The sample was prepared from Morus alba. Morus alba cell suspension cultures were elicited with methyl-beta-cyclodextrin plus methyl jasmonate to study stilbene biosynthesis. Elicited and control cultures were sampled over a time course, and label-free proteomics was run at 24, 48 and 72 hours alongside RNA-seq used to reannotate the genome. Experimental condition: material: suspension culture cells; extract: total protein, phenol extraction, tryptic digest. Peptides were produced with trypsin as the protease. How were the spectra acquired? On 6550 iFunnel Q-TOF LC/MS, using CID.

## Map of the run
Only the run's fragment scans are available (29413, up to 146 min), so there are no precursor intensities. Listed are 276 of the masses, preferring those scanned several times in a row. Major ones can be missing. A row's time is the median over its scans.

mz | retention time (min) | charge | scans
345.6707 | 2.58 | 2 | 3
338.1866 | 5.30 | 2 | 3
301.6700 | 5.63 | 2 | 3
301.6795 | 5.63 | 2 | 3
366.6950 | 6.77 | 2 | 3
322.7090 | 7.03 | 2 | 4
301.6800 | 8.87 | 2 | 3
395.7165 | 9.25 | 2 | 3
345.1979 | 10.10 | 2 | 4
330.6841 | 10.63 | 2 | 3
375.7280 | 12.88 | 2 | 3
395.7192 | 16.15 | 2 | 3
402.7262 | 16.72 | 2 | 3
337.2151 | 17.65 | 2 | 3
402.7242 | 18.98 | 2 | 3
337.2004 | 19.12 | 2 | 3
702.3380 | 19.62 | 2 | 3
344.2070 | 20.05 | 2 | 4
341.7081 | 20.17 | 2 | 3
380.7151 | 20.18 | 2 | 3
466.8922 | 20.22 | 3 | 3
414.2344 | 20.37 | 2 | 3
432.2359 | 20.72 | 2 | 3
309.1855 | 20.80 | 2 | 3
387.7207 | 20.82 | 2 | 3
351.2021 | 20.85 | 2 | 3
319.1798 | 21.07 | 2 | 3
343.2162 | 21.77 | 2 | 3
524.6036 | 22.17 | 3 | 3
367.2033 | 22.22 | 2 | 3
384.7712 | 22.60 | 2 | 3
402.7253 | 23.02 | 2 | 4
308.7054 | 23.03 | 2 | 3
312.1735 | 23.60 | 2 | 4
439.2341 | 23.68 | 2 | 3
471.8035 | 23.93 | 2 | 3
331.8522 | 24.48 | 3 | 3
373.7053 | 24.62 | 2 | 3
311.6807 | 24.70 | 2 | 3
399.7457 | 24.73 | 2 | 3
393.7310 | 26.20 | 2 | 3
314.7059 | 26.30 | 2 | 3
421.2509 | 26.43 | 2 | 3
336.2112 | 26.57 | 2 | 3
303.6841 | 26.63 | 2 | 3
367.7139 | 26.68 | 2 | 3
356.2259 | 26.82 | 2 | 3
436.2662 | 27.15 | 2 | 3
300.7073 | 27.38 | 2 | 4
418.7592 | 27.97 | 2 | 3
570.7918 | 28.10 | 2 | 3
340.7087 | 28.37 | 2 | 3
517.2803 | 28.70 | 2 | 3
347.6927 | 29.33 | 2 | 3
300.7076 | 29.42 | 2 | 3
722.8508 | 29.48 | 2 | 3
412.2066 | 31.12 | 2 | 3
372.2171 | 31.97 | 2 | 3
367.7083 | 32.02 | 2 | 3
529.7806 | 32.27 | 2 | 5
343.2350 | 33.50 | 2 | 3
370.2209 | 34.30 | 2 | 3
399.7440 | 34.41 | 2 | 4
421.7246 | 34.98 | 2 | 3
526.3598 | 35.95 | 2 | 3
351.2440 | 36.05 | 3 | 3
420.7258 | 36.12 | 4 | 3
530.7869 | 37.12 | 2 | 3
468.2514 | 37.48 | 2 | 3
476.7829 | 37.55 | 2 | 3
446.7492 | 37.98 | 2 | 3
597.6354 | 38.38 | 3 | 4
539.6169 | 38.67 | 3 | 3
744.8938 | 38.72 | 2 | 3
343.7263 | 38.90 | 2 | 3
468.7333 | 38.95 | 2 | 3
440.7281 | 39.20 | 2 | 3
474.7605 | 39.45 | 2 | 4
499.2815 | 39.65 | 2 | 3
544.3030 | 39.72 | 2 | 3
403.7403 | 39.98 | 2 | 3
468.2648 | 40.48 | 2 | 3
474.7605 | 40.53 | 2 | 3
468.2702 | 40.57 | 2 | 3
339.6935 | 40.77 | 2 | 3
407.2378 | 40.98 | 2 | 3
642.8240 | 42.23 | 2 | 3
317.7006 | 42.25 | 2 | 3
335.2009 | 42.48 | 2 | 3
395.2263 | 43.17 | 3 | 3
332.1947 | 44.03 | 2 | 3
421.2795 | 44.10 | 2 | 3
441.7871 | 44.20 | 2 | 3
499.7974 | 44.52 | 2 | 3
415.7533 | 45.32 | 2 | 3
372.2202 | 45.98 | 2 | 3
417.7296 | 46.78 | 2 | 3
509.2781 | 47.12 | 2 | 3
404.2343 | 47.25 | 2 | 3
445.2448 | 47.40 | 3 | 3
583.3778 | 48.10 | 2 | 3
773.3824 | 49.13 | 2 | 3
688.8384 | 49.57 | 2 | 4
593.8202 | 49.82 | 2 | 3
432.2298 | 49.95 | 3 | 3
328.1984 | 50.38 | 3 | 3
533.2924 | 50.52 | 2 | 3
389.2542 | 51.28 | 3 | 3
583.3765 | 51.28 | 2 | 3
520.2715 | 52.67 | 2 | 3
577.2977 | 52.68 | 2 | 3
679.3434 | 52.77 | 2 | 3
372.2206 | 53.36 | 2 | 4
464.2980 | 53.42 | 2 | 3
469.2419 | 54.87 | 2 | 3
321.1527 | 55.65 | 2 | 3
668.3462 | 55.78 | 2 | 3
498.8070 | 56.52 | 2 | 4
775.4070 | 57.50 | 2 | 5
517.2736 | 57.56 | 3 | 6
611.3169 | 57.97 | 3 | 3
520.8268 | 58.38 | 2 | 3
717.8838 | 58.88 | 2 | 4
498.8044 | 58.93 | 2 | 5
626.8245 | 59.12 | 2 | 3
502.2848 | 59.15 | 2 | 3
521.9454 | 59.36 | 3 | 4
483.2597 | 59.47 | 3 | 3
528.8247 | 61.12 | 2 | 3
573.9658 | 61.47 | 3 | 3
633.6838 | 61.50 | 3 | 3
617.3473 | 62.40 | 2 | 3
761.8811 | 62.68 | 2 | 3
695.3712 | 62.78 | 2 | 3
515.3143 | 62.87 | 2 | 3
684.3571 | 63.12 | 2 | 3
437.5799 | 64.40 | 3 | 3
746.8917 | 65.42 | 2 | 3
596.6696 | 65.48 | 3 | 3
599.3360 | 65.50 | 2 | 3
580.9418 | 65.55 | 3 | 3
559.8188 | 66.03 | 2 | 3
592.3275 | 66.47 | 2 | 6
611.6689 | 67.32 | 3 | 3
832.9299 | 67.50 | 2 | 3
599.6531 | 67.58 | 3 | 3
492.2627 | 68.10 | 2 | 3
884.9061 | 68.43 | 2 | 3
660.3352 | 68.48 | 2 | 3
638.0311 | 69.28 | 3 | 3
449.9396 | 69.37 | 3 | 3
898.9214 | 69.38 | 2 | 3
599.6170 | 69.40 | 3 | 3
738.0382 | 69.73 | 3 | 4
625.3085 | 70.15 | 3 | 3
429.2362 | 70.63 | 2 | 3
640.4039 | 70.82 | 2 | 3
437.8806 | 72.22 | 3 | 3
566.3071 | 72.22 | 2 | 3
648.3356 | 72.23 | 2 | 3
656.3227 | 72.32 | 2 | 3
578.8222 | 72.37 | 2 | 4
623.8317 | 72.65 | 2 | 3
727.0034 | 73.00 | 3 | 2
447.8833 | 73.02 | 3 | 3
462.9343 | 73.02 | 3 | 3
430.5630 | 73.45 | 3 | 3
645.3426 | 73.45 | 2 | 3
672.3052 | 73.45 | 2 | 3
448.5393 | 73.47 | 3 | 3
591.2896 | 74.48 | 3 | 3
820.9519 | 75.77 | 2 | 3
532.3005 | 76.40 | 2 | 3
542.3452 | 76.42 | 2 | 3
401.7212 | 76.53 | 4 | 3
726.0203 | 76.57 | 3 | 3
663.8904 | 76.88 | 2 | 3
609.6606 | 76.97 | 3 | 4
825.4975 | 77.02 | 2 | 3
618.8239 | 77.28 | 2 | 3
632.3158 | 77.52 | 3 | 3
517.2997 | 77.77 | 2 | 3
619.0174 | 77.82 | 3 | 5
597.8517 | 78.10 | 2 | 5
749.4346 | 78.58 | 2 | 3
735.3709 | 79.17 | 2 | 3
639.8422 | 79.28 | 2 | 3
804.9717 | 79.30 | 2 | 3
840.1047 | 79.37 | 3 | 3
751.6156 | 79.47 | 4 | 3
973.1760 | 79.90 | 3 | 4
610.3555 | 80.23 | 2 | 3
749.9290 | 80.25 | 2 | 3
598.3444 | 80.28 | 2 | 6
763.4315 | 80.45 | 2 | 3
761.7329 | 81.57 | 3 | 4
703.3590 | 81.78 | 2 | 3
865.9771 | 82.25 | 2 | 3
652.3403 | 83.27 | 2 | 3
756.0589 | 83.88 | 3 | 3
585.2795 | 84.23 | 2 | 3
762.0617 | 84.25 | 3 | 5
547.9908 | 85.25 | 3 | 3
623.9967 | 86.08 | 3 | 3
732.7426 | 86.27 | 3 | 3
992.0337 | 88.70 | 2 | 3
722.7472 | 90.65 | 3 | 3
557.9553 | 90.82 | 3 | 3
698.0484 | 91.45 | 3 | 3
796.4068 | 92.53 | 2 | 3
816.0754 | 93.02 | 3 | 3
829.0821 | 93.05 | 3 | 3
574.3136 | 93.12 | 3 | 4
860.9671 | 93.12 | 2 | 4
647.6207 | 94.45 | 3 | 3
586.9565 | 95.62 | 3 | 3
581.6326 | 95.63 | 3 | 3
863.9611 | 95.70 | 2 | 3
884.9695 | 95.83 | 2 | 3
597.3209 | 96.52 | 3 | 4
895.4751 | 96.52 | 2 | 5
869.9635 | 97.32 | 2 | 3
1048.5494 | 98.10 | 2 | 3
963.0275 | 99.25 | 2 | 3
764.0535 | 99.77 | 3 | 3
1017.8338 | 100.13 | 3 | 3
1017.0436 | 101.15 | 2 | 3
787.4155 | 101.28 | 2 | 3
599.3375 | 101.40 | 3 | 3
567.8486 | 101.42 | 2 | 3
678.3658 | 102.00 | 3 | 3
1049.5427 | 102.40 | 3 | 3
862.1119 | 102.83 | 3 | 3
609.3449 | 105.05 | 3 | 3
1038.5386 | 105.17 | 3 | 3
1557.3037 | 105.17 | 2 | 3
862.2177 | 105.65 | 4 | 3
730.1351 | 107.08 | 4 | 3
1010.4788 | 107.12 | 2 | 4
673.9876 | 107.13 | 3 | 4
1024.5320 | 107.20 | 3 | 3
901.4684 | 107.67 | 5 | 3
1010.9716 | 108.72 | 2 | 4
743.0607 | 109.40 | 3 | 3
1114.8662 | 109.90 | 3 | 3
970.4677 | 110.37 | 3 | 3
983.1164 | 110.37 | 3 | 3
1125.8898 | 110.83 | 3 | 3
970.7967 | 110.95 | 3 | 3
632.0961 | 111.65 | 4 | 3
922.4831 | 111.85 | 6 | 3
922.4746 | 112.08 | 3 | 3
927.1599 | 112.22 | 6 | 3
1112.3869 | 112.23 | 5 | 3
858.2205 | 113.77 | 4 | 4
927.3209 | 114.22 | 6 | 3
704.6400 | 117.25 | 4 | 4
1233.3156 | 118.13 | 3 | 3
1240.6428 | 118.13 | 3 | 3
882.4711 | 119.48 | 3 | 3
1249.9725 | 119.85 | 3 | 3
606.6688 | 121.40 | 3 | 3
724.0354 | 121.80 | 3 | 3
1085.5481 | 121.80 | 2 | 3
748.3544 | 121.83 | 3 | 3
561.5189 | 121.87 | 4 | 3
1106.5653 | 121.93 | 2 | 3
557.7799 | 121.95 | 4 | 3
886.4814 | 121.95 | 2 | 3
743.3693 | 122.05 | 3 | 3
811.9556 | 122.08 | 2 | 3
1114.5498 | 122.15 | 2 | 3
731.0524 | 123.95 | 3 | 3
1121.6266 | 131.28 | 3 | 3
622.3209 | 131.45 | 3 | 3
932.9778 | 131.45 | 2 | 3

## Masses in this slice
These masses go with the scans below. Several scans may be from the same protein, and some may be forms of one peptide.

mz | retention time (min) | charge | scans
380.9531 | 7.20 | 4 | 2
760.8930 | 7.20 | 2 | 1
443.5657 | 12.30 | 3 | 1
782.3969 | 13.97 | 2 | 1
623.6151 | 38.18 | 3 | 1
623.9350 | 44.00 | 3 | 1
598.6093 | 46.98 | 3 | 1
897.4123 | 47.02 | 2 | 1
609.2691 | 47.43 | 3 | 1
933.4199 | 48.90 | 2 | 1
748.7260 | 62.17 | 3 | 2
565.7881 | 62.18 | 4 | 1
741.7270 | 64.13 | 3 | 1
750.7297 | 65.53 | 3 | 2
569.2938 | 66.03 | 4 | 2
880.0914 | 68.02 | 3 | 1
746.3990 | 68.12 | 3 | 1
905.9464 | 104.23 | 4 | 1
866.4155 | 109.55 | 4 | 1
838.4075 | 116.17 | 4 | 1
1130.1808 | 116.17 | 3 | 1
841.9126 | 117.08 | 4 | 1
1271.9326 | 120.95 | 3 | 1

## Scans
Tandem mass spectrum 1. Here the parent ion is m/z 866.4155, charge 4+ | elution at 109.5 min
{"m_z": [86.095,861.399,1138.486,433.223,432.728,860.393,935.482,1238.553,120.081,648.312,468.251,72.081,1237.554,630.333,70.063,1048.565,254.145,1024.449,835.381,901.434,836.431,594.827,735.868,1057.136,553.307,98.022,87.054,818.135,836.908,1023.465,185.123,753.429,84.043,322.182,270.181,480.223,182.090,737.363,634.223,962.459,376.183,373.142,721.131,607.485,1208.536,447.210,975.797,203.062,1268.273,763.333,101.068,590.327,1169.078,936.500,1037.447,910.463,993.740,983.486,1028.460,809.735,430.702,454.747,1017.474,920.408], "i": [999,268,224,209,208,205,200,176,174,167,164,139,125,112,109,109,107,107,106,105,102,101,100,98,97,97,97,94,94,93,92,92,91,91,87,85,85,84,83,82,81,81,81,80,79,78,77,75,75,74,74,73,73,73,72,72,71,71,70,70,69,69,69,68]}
Labelled peaks: Imm-P (70.063); Imm-V (72.081); Imm-E-H2O (84.043); Imm-L/I (86.095); a2 (87.054); Imm-F (120.081); y2 (322.182); y6^2 (430.702); b9^2 (432.728); b10^2 (468.251); b5 (480.223); b12^2 (553.307); b13-H2O^2 (594.827); b14-H2O^2 (630.333); y4 (648.312); y5 (763.333); b18-H2O^2 (836.431); b18-NH3^2 (836.908); y6 (860.393); b19-NH3^2 (910.463); b10 (935.482); b20-H2O^2 (983.486); y7 (1023.465); b11 (1048.565); y8 (1138.486); y9 (1237.554); y9 isotope (1238.553)
Leading candidate: GGHEVASILAIGTANPSNFFNQVDYPDYYFR, probability 0.90

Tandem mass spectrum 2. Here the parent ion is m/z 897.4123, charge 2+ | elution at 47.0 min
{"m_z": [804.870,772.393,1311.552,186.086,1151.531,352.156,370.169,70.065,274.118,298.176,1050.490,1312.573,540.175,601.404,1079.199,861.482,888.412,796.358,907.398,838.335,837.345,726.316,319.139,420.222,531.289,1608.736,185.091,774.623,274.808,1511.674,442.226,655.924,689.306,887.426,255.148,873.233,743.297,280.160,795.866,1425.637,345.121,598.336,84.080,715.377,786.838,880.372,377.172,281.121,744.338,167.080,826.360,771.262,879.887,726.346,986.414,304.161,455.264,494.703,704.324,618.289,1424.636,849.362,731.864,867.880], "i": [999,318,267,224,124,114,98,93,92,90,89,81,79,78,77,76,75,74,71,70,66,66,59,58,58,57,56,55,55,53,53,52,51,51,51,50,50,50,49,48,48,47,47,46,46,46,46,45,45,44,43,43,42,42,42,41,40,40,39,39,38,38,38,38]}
Labelled peaks: Imm-P (70.065); int(PS-H2O) (167.080); int(PS) (185.091); b2 (186.086); a3 (255.148); int(PSI) (298.176); y2 (304.161); b4-H2O (352.156); b4 (370.169); y4 (531.289); int(C[Carbamidomethyl]TYD) (540.175); y12-NH3^2 (704.324); y6 (715.377); b7-H2O (726.316); b7 (744.338); y7 (772.393); y14-H2O^2 (795.866); y14-NH3^2 (796.358); y14^2 (804.870); y8 (887.426); prec-H2O^2 (888.412); b8 (907.398); y9 (1050.490); y10 (1151.531); y11 (1311.552); y12 (1424.636); y12 isotope (1425.637); y13 (1511.674); y14 (1608.736)
Leading candidate: ANPSIC[Carbamidomethyl]TYDGPSINER, probability 0.99

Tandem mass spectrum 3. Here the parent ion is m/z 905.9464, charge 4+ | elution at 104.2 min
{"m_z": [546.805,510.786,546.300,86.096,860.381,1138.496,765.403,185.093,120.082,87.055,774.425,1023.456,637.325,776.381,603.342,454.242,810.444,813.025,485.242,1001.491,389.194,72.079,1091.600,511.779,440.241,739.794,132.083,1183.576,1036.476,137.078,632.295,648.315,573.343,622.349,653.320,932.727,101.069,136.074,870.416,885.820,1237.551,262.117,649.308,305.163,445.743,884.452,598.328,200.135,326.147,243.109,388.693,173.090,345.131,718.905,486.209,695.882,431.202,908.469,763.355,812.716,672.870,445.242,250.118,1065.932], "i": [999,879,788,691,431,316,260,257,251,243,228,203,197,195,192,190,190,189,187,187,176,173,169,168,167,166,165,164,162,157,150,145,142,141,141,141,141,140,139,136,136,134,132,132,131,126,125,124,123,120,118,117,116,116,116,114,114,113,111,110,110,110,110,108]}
Labelled peaks: Imm-V (72.079); Imm-L/I (86.096); Imm-N (87.055); Imm-F (120.082); Imm-Y (136.074); int(PS) (185.093); int(NQ) (243.109); int(NF) (262.117); y2-NH3 (305.163); b8-H2O^2 (388.693); b8-H2O^2 isotope (389.194); b9-H2O^2 (445.242); b9-H2O^2 isotope (445.743); b9^2 (454.242); y3 (485.242); b10^2 (510.786); b11^2 (546.300); b11^2 isotope (546.805); b13-H2O^2 (622.349); y4 (648.315); b14-H2O^2 (672.870); y5 (763.355); b16-H2O^2 (765.403); b16^2 (774.425); b8-H2O (776.381); y6 (860.381); y7 (1023.456); y16^2 (1036.476); b11 (1091.600); y8 (1138.496); y9 (1237.551)
Leading candidate: RGGHEVASILAIGTANPSNFFNQVDYPDYYFR at M+2, probability 0.85 or something else, probability 0.15

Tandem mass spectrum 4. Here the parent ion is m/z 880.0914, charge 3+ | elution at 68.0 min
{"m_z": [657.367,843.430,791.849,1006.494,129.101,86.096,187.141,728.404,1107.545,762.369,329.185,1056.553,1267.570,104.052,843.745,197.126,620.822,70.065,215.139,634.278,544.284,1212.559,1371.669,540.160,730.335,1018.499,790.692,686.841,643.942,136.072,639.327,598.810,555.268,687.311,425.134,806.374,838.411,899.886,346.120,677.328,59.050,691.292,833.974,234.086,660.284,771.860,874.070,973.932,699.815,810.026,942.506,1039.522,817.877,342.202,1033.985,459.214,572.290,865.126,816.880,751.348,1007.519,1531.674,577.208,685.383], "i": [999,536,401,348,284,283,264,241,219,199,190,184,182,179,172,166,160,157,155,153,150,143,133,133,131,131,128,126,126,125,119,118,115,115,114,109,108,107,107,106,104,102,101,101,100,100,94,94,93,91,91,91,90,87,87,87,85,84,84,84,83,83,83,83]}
Labelled peaks: Imm-P (70.065); Imm-L/I (86.096); Imm-M (104.052); a2 (187.141); b2-H2O (197.126); b2 (215.139); y6^2 (329.185); int(DIL) (342.202); b4 (459.214); b5 (572.290); int(PSMC[Carbamidomethyl]T) (577.208); b11^2 (620.822); y11^2 (634.278); y6 (657.367); b12-H2O^2 (677.328); b6 (685.383); y12-NH3^2 (691.292); y12^2 (699.815); y7 (728.404); y14^2 (791.849); b14^2 (816.880); y8 (843.430); prec-H2O^3 (874.070); b8 (942.506); y9 (1006.494); y18^2 (1033.985); b9-NH3 (1039.522); b9 (1056.553); y10 (1107.545); y21^2 (1212.559); y11 (1267.570); b12 (1371.669)
Leading candidate: LTEDILKENPSMC[Carbamidomethyl]TYDAPSLNAR, probability 0.99

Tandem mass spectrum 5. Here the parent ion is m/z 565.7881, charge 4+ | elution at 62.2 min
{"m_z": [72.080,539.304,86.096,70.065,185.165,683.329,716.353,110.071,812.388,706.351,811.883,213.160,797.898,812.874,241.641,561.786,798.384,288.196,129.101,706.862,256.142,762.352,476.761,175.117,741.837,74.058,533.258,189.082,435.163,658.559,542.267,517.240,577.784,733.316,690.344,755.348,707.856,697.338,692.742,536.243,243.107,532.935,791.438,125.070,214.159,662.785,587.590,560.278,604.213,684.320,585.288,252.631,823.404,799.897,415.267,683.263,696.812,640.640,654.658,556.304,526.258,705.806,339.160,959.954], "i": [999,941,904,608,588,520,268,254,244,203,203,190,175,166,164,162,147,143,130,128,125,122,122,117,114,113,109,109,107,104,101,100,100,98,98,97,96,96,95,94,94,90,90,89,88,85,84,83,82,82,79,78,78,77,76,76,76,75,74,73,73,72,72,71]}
Labelled peaks: no assignments
Leading candidate: no reliable match

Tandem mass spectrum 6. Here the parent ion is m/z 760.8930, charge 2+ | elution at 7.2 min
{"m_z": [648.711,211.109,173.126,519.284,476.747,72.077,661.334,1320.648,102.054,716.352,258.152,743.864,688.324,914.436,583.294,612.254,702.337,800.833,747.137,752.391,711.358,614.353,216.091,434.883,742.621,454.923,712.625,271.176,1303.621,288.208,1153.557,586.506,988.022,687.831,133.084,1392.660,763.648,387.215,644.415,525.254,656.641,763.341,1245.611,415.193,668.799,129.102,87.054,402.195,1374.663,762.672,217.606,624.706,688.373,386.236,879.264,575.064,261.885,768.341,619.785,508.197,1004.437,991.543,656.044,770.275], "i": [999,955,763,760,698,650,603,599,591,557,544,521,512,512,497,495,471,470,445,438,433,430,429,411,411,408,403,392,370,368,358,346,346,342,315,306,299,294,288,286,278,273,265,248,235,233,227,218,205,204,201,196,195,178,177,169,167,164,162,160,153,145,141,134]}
Labelled peaks: Imm-V (72.077); Imm-N (87.054); Imm-E (102.054); y1-H2O (129.102); a2 (173.126); y3-H2O (386.236); y3-NH3 (387.215); b4 (402.195); b12^2 (687.831); y12-H2O^2 (702.337); y12^2 (711.358); b9 (1004.437); b11 (1245.611); y11-NH3 (1303.621); y11 (1320.648); b12 (1374.663)
Leading candidate: VTNSEDKTELKEK, probability 0.98

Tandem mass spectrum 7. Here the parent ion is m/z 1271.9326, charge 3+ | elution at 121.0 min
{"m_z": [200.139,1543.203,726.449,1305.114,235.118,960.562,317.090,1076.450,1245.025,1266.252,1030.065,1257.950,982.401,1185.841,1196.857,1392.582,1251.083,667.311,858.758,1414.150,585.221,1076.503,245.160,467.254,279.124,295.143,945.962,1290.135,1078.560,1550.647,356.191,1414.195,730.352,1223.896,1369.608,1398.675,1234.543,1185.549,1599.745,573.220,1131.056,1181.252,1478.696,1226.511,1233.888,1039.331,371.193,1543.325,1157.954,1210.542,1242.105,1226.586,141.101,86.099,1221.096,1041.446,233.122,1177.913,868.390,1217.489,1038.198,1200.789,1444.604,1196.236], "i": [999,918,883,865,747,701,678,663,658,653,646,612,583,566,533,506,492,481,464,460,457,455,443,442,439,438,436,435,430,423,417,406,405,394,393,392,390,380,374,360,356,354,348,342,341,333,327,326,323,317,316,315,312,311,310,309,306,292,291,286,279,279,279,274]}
Labelled peaks: Imm-L/I (86.099); a2 (200.139); b3 (356.191); y8 (726.449); b6 (730.352); y10 (960.562); y21^2 (1131.056); prec-NH3^3 (1266.252)
Leading candidate: NIQTC[Carbamidomethyl]LEEAFSPYGISDWNSVFWAPHPGGAAIIK and a potassium ion in place of a proton (+37.956 Da), position not fixed by the fragments, probability 0.40 or something else, probability 0.60

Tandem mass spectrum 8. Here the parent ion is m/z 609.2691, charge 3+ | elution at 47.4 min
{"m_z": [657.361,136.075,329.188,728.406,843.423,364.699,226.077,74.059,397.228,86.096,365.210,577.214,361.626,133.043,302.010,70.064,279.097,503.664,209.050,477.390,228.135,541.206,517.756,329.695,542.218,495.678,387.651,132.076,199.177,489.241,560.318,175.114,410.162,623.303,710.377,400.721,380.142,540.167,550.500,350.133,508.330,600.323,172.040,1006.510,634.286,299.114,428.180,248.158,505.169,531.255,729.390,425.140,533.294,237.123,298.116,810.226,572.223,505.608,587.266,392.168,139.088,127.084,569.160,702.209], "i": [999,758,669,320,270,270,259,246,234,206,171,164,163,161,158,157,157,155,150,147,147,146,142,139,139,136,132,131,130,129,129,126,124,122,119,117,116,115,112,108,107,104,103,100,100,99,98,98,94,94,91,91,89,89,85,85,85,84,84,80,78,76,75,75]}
Relative to scan 4, the neutral mass is about 812.47 Da lighter. Recurring here: that scan's y6, y6^2, y7, y8, y9 and y11^2.
Labelled peaks: Imm-P (70.064); Imm-T (74.059); Imm-L/I (86.096); Imm-C(cam) (133.043); Imm-Y (136.075); int(LN) (228.135); int(YD) (279.097); y6^2 (329.188); int(YDA) (350.133); y7^2 (364.699); int(TYD) (380.142); b4-H2O (410.162); b4 (428.180); b5-H2O (541.206); y5 (560.318); int(PSMC[Carbamidomethyl]T) (577.214); y11^2 (634.286); y6 (657.361); b6-NH3 (702.209); y7 (728.406); y8 (843.423); y9 (1006.510)
Leading candidate: ENPSMC[Carbamidomethyl]TYDAPSLNAR, probability 0.90

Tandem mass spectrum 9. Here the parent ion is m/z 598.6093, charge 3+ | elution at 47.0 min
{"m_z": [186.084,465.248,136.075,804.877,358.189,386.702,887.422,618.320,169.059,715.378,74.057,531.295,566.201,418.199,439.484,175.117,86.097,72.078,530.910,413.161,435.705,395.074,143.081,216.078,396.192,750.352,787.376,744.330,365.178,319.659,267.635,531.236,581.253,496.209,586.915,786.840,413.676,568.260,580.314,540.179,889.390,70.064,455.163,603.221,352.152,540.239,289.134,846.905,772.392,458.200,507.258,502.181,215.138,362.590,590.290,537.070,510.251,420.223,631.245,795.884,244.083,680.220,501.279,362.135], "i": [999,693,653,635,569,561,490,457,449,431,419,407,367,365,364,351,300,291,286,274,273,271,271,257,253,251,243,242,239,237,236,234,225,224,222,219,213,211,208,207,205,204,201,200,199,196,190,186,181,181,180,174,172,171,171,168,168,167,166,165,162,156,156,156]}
Same neutral mass as scan 2, at another charge and at about the same time. Recurring here: that scan's b2, b7, y4, y6, y7, y8 and y14^2.
Labelled peaks: Imm-P (70.064); Imm-L/I (86.097); Imm-Y (136.075); b2-NH3 (169.059); y1 (175.117); b2 (186.084); y6^2 (358.189); y7^2 (386.702); y3 (418.199); y8-NH3^2 (435.705); b5-H2O (465.248); y4 (531.295); int(C[Carbamidomethyl]TYD) (540.179); y5 (618.320); y6 (715.378); b7 (744.330); y7 (772.392); y14^2 (804.877); y8 (887.422); b8-H2O (889.390)
Leading candidate: ANPSIC[Carbamidomethyl]TYDGPSINER, probability 0.99

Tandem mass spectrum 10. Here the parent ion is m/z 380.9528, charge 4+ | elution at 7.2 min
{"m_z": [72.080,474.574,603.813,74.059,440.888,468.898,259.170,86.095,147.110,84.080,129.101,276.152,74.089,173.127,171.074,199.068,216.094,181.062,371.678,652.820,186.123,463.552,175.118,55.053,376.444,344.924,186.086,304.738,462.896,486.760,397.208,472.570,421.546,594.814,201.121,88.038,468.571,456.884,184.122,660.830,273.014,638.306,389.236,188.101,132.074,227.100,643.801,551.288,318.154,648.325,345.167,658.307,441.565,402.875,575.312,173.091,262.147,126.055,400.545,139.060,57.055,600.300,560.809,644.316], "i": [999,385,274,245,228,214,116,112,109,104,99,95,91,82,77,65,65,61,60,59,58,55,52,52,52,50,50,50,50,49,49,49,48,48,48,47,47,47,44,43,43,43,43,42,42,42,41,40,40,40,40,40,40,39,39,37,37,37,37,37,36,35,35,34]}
Labelled peaks: Imm-V (72.080); y1^2 (74.059); Imm-K-NH3 (84.080); Imm-L/I (86.095); Imm-D (88.038); y1-H2O (129.101); y1 (147.110); a2 (173.127); int(TN-CO) (188.101); b2 (201.121); int(TN) (216.094); y4^2 (259.170); y2 (276.152); prec-H2O^4 (376.444); y10^3 (402.875); y11^3 (440.888); y12^3 (474.574); y8-H2O^2 (486.760); y9-H2O^2 (551.288); y10-H2O^2 (594.814); y10^2 (603.813); y11^2 (660.830)
Leading candidate: VTNSEDKTELKEK, probability 0.75 or something else, probability 0.25

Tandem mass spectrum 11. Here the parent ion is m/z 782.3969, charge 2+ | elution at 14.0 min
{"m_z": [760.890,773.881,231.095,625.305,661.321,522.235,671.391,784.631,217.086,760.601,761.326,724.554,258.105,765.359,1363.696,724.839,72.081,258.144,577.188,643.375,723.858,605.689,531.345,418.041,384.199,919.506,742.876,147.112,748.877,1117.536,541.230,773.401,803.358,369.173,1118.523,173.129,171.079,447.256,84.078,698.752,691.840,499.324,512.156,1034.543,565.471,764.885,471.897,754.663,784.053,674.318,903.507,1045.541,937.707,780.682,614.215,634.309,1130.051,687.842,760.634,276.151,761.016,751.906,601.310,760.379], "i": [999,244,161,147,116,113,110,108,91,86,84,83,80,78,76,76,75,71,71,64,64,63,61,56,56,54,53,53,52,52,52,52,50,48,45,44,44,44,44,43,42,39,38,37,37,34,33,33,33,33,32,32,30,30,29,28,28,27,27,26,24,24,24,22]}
Labelled peaks: Imm-V (72.081); y1 (147.112); a2 (173.129); y2-H2O (258.144); y2 (276.151); y3 (447.256); y10^2 (625.305); y12-H2O^2 (723.858); prec-H2O^2 (773.401); prec-NH3^2 (773.881); b10 (1117.536); y11 (1363.696)
Leading candidate: VTNSEDKTELK[Carbamyl]EK, probability 0.35 or something else, probability 0.65

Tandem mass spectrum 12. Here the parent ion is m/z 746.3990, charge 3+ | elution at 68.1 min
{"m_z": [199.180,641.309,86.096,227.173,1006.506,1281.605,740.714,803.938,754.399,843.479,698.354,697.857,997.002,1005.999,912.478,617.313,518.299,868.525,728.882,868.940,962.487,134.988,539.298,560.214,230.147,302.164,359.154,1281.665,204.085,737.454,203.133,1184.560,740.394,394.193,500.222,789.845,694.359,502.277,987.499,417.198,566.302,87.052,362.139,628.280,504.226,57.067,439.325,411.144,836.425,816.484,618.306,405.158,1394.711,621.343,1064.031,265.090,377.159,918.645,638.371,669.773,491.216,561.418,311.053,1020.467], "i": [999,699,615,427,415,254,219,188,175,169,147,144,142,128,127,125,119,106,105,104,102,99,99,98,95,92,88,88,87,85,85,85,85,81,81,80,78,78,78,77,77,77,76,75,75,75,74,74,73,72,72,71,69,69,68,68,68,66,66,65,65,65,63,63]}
Labelled peaks: Imm-L/I (86.096); a2 (199.180); b2 (227.173); int(STSE) (405.158); int(TSEV) (417.198); b5 (502.277); y5 (539.298); y6-NH3 (621.343); y6 (638.371); y12^2 (641.309); y13^2 (697.857); y13^2 isotope (698.354); prec-H2O^3 (740.394); prec-NH3^3 (740.714); y14^2 (754.399); y15^2 (803.938); y8-NH3 (836.425); b8 (843.479); y18^2 (962.487); y19-H2O^2 (997.002); y19^2 (1005.999); y11 (1184.560); y12 (1281.605); y13 (1394.711)
Leading candidate: LISTSEVILPN[Deamidated]SENTVGGHLR, probability 0.60 or LISTSEVILPNSEN[Deamidated]TVGGHLR, probability 0.30
Too few site-determining ions to place the modification firmly.

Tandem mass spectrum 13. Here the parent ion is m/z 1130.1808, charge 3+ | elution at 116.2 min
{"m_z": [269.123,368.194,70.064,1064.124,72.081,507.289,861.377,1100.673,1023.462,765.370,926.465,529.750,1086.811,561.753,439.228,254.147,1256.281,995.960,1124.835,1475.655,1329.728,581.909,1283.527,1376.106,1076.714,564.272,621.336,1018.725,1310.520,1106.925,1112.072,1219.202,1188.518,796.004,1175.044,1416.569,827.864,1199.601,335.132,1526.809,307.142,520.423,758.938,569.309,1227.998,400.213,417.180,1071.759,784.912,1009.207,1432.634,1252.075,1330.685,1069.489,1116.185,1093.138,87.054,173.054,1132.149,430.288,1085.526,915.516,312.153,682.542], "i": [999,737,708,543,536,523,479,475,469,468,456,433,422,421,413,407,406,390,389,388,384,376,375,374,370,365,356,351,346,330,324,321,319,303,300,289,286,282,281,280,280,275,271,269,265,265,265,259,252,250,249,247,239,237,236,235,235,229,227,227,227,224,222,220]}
Labelled peaks: no assignments
Leading candidate: no reliable match

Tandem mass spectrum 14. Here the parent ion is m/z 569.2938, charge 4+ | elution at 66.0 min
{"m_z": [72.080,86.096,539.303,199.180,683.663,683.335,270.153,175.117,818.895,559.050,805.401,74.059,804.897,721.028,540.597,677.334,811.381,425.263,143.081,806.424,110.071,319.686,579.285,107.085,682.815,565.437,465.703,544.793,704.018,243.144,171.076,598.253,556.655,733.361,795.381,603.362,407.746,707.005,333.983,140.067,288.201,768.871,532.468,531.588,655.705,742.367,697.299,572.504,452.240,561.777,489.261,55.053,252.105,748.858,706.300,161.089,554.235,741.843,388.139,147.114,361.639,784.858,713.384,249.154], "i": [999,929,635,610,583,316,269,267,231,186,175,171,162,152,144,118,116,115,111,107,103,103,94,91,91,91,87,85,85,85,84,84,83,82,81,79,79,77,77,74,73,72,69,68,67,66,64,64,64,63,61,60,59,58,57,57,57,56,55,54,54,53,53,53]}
Labelled peaks: Imm-V (72.080); Imm-T (74.059); Imm-L/I (86.096); Imm-H (110.071); y1 (175.117); a2 (199.180); y5^2 (270.153); y2 (288.201); y6^2 (319.686); y3 (425.263); y5 (539.303); y19^3 (683.335); y20^3 (721.028)
Leading candidate: LISTSEVILPNSENTVGGHLR with a potassium ion in place of a proton (+37.956 Da); the site is not settled, probability 0.40 or something else, probability 0.60

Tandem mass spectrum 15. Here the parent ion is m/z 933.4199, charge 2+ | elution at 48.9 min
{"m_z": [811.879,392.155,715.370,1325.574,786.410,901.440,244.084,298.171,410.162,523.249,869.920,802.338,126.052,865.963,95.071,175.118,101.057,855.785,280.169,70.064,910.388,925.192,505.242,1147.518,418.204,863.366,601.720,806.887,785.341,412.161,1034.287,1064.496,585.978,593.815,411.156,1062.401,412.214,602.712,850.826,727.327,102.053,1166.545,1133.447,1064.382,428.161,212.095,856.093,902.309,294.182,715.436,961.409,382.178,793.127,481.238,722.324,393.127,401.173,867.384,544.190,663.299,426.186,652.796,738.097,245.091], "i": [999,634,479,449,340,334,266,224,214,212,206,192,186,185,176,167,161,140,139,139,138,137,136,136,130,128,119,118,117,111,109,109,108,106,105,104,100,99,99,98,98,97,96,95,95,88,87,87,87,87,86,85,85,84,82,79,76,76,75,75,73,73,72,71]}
Labelled peaks: Imm-P (70.064); a1 (102.053); y1 (175.118); y3-NH3 (401.173); b4-H2O (410.162); b4-NH3 (411.156); y3 (418.204); b5-H2O (523.249); y11^2 (663.299); y6 (715.370); y7 (786.410); b7 (802.338); y14^2 (811.879); y8 (901.440); y9 (1064.496); b10-H2O (1133.447); y11 (1325.574)
Leading candidate: ENPSIC[Carbamidomethyl]TYDAPSINER, probability 0.99

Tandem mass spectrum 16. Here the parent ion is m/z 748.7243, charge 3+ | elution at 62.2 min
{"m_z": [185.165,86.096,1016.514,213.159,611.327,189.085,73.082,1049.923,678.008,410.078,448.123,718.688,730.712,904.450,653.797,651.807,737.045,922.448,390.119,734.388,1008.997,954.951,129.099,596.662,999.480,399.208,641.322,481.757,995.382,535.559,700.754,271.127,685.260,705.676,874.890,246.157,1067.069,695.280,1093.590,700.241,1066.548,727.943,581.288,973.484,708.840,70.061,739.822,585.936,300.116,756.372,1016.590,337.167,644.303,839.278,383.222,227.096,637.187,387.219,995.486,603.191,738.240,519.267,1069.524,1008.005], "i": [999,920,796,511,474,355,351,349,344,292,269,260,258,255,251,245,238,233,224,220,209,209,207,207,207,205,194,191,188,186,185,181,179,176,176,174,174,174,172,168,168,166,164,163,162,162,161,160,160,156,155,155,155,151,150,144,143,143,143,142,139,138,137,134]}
Labelled peaks: no assignments
Leading candidate: unknown

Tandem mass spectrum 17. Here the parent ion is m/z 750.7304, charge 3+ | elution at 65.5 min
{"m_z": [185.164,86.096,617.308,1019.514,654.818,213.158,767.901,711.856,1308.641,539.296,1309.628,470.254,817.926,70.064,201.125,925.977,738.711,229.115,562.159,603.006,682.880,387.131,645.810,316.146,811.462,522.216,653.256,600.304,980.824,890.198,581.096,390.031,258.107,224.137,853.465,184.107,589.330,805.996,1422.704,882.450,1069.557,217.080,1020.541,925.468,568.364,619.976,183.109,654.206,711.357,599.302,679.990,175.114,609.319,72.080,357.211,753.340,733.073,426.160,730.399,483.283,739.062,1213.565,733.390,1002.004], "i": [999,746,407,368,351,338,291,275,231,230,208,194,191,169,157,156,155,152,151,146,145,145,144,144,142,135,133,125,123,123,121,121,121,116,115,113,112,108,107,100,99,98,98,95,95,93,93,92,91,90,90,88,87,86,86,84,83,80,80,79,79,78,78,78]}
Labelled peaks: no assignments
Leading candidate: no reliable match

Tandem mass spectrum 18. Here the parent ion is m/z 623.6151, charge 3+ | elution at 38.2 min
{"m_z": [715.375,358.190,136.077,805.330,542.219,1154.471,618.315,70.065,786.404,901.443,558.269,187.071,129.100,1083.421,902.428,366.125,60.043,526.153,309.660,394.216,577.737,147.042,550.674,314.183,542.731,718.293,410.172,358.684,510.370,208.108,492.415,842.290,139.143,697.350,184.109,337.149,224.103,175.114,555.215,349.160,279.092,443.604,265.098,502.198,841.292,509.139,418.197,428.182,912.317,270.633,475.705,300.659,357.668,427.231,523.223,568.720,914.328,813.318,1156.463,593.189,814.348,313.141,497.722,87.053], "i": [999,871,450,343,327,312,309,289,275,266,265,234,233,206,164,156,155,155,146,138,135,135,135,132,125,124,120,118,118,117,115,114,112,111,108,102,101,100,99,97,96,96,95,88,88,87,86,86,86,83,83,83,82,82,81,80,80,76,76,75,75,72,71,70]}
Labelled peaks: Imm-S (60.043); Imm-P (70.065); Imm-N (87.053); Imm-Y (136.077); y5-H2O^2 (300.659); y5^2 (309.660); y6^2 (358.190); y3 (418.197); y5 (618.315); y6-H2O (697.350); y6 (715.375); y7 (786.404); y8 (901.443)
Leading candidate: EN[Deamidated]PSIC[Carbamidomethyl]TYDAPSINER at M+2, probability 0.50 or ENPSIC[Carbamidomethyl]TYDAPSINER at M+3, probability 0.35 or something else, probability 0.15
The 1 Da shift has two readings: isotope or deamidation.

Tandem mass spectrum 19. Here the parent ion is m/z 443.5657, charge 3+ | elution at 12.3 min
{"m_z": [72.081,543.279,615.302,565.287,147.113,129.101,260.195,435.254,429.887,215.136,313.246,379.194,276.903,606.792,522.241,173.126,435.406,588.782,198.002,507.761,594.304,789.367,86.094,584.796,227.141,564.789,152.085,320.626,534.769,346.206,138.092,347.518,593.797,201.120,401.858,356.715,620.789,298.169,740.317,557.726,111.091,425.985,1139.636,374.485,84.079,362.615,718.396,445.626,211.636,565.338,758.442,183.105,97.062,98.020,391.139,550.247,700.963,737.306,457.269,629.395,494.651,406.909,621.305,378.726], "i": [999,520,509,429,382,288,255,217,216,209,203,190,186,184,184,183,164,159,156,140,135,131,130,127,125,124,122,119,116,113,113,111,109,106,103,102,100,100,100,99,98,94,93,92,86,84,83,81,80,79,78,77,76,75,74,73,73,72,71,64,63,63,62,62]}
Labelled peaks: Imm-V (72.081); Imm-K-NH3 (84.079); Imm-L/I (86.094); y1-H2O (129.101); y1 (147.113); a2 (173.126); b2 (201.120); y2 (260.195); y8^2 (507.761); y9^2 (564.789); y10-NH3^2 (606.792); y10^2 (615.302)
Leading candidate: VTNSEHK[Carbamyl]TELK, probability 0.85 or something else, probability 0.15

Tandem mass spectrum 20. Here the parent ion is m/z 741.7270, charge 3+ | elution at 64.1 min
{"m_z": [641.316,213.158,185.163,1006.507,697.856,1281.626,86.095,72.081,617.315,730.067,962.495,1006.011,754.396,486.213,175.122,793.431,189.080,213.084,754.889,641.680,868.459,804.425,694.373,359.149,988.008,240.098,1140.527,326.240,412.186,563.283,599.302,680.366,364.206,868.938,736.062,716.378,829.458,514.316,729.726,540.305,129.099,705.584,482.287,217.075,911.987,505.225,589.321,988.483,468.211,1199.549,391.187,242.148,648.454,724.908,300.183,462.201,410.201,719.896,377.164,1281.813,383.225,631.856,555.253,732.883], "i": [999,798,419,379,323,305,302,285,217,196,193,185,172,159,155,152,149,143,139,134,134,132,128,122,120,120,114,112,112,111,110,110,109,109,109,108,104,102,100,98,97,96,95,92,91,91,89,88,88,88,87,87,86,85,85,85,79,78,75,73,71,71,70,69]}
Labelled peaks: Imm-V (72.081); Imm-L/I (86.095); y1 (175.122); a2 (185.163); b2 (213.158); b4-H2O (383.225); y4 (482.287); a6 (589.321); b6-H2O (599.302); b6 (617.315); y12^2 (641.316); y13^2 (697.856); b7 (716.378); prec-NH3^3 (736.062); y14^2 (754.396); b8 (829.458); y16^2 (868.459); y18^2 (962.495); y19^2 (1006.011); y19^2 isotope (1006.507); y12 (1281.626)
Leading candidate: LVSTSEVILPNSEN[Deamidated]TVGGHLR, probability 0.50 or LVSTSEVILPN[Deamidated]SENTVGGHLR, probability 0.35 or something else, probability 0.15
Too few site-determining ions to place the modification firmly.

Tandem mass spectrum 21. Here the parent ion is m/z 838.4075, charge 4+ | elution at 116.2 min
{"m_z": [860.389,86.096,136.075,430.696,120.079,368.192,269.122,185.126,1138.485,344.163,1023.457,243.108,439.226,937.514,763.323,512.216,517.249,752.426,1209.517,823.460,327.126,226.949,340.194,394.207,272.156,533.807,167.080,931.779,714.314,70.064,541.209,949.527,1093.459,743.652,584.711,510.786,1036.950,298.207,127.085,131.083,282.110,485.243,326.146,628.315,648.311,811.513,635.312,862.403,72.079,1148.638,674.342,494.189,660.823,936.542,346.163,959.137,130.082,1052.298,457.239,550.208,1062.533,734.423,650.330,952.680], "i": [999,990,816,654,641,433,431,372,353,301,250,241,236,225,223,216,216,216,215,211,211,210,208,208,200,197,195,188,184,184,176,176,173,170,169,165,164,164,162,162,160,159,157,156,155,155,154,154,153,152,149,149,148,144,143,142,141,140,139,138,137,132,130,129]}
Labelled peaks: Imm-P (70.064); Imm-V (72.079); Imm-L/I (86.096); Imm-F (120.079); Imm-Y (136.075); int(LA) (185.126); int(NQ) (243.108); b4 (269.122); int(ASI) (272.156); int(NPD) (327.126); a5 (340.194); b5 (368.192); y6^2 (430.696); b6 (439.226); y3 (485.243); y4 (648.311); b9-H2O (734.423); b9 (752.426); y5 (763.323); b10 (823.460); y6 (860.389); b11 (936.542); y7 (1023.457); y17^2 (1093.459); y8 (1138.485); y9 (1209.517)
Leading candidate: GGPGVASILAIGTANPDNFFNQADYPDYYFR, probability 0.90

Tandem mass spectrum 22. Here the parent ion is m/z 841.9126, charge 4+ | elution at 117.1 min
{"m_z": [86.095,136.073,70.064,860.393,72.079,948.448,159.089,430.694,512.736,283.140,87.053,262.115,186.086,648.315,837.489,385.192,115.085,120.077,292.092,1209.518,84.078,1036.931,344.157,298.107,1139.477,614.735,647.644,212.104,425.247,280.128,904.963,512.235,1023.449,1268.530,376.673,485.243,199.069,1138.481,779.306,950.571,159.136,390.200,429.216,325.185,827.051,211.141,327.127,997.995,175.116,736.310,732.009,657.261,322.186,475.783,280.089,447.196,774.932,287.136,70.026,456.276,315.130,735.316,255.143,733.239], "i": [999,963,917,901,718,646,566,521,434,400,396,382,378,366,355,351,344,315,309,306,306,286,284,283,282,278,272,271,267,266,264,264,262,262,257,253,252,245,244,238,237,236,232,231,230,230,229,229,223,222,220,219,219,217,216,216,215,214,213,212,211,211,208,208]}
Labelled peaks: Imm-P (70.064); Imm-V (72.079); Imm-L/I (86.095); Imm-Y (136.073); y1 (175.116); b3 (212.104); a4 (255.143); b4 (283.140); int(TAN) (287.136); int(QAD) (315.130); y2 (322.186); int(GPAV) (325.185); int(NPD) (327.127); int(GTAN) (344.157); y6^2 (430.694); y3 (485.243); y7^2 (512.235); y4 (648.315); b10 (837.489); y6 (860.393); b11 (950.571); y7 (1023.449); y8 (1138.481); y8 isotope (1139.477); y9 (1209.518)
Leading candidate: GGPAVASILAIGTANPDNFFNQADYPDYYFR, probability 0.90

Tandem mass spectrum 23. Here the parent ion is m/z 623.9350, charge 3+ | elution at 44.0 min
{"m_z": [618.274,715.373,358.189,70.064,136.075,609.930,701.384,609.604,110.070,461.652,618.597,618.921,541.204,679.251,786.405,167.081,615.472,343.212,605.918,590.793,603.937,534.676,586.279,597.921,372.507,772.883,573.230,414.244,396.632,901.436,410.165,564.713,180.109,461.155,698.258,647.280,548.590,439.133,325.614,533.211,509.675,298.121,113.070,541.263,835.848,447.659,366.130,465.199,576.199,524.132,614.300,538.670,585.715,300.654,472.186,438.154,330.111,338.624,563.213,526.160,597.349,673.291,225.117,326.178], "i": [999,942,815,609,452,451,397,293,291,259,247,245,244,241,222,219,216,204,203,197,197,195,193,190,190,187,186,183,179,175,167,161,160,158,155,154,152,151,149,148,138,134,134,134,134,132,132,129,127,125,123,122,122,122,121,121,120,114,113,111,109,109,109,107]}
Labelled peaks: Imm-P (70.064); Imm-Y (136.075); y5-H2O^2 (300.654); y6^2 (358.189); int(SYD) (366.130); b4-H2O (410.165); int(C[Carbamidomethyl]SYD) (526.160); b5-H2O (541.204); int(PSINE) (541.263); y11-H2O^2 (647.280); y6 (715.373); y7 (786.405); y8 (901.436)
Leading candidate: ENPSMC[Carbamidomethyl]SYDAPSINER, probability 0.60 or something else, probability 0.40

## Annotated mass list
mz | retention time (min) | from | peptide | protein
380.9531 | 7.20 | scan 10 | VTNSEDKTELKEK (uncertain) | a variant or close relative of CHS3, if the peptide is right
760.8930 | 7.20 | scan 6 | VTNSEDKTELKEK | a variant or close relative of CHS3
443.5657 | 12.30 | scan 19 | VTNSEHK[Carbamyl]TELK | a variant or close relative of CHS3
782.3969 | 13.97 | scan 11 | VTNSEDKTELK[Carbamyl]EK (only a guess) | a variant or close relative of CHS3, if the peptide is right
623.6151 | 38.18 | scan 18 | EN[Deamidated]PSIC[Carbamidomethyl]TYDAPSINER at M+2 (uncertain) | a variant or close relative of CHS3
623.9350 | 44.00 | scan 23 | ENPSMC[Carbamidomethyl]SYDAPSINER (uncertain) | a variant or close relative of CHS3, if the peptide is right
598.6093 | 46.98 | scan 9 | ANPSIC[Carbamidomethyl]TYDGPSINER | a variant or close relative of CHS3
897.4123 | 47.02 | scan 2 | ANPSIC[Carbamidomethyl]TYDGPSINER | a variant or close relative of CHS3
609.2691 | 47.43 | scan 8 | ENPSMC[Carbamidomethyl]TYDAPSLNAR | a variant or close relative of CHS3
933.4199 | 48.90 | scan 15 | ENPSIC[Carbamidomethyl]TYDAPSINER | a variant or close relative of CHS3
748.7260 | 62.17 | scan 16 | no label | -
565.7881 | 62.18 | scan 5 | no label | -
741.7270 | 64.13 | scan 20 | LVSTSEVILPNSEN[Deamidated]TVGGHLR (site uncertain) | a variant or close relative of CHS3
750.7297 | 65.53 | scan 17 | no label | -
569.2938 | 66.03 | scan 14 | LISTSEVILPNSENTVGGHLR + a potassium ion in place of a proton (+37.956 Da) (site open) (only a guess) | a variant or close relative of CHS3, if the peptide is right
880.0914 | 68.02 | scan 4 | LTEDILKENPSMC[Carbamidomethyl]TYDAPSLNAR | a variant or close relative of CHS3
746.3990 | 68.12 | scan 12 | LISTSEVILPN[Deamidated]SENTVGGHLR (site uncertain) | a variant or close relative of CHS3
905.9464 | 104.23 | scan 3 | RGGHEVASILAIGTANPSNFFNQVDYPDYYFR at M+2 | a variant or close relative of CHS3
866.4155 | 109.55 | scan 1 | GGHEVASILAIGTANPSNFFNQVDYPDYYFR | a variant or close relative of CHS3
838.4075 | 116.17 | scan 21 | GGPGVASILAIGTANPDNFFNQADYPDYYFR | a variant or close relative of CHS3
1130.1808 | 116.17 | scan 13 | no label | -
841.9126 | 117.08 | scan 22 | GGPAVASILAIGTANPDNFFNQADYPDYYFR | a variant or close relative of CHS3
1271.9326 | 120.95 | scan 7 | NIQTC[Carbamidomethyl]LEEAFSPYGISDWNSVFWAPHPGGAAIIK, carrying a potassium ion in place of a proton (+37.956 Da) at an undetermined site (only a guess) | a variant or close relative of CHS3, if the peptide is right

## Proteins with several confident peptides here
- Scans 1, 2, 3, 4, 6, 8, 9, 12, 15, 18, 19, 20, 21 and 22: 12 peptides of Chalcone synthase 3 (CHS3, A0A0M3STX2, Morus alba) or of its close relatives. Scans 7, 10, 11, 14 and 23 may belong here too.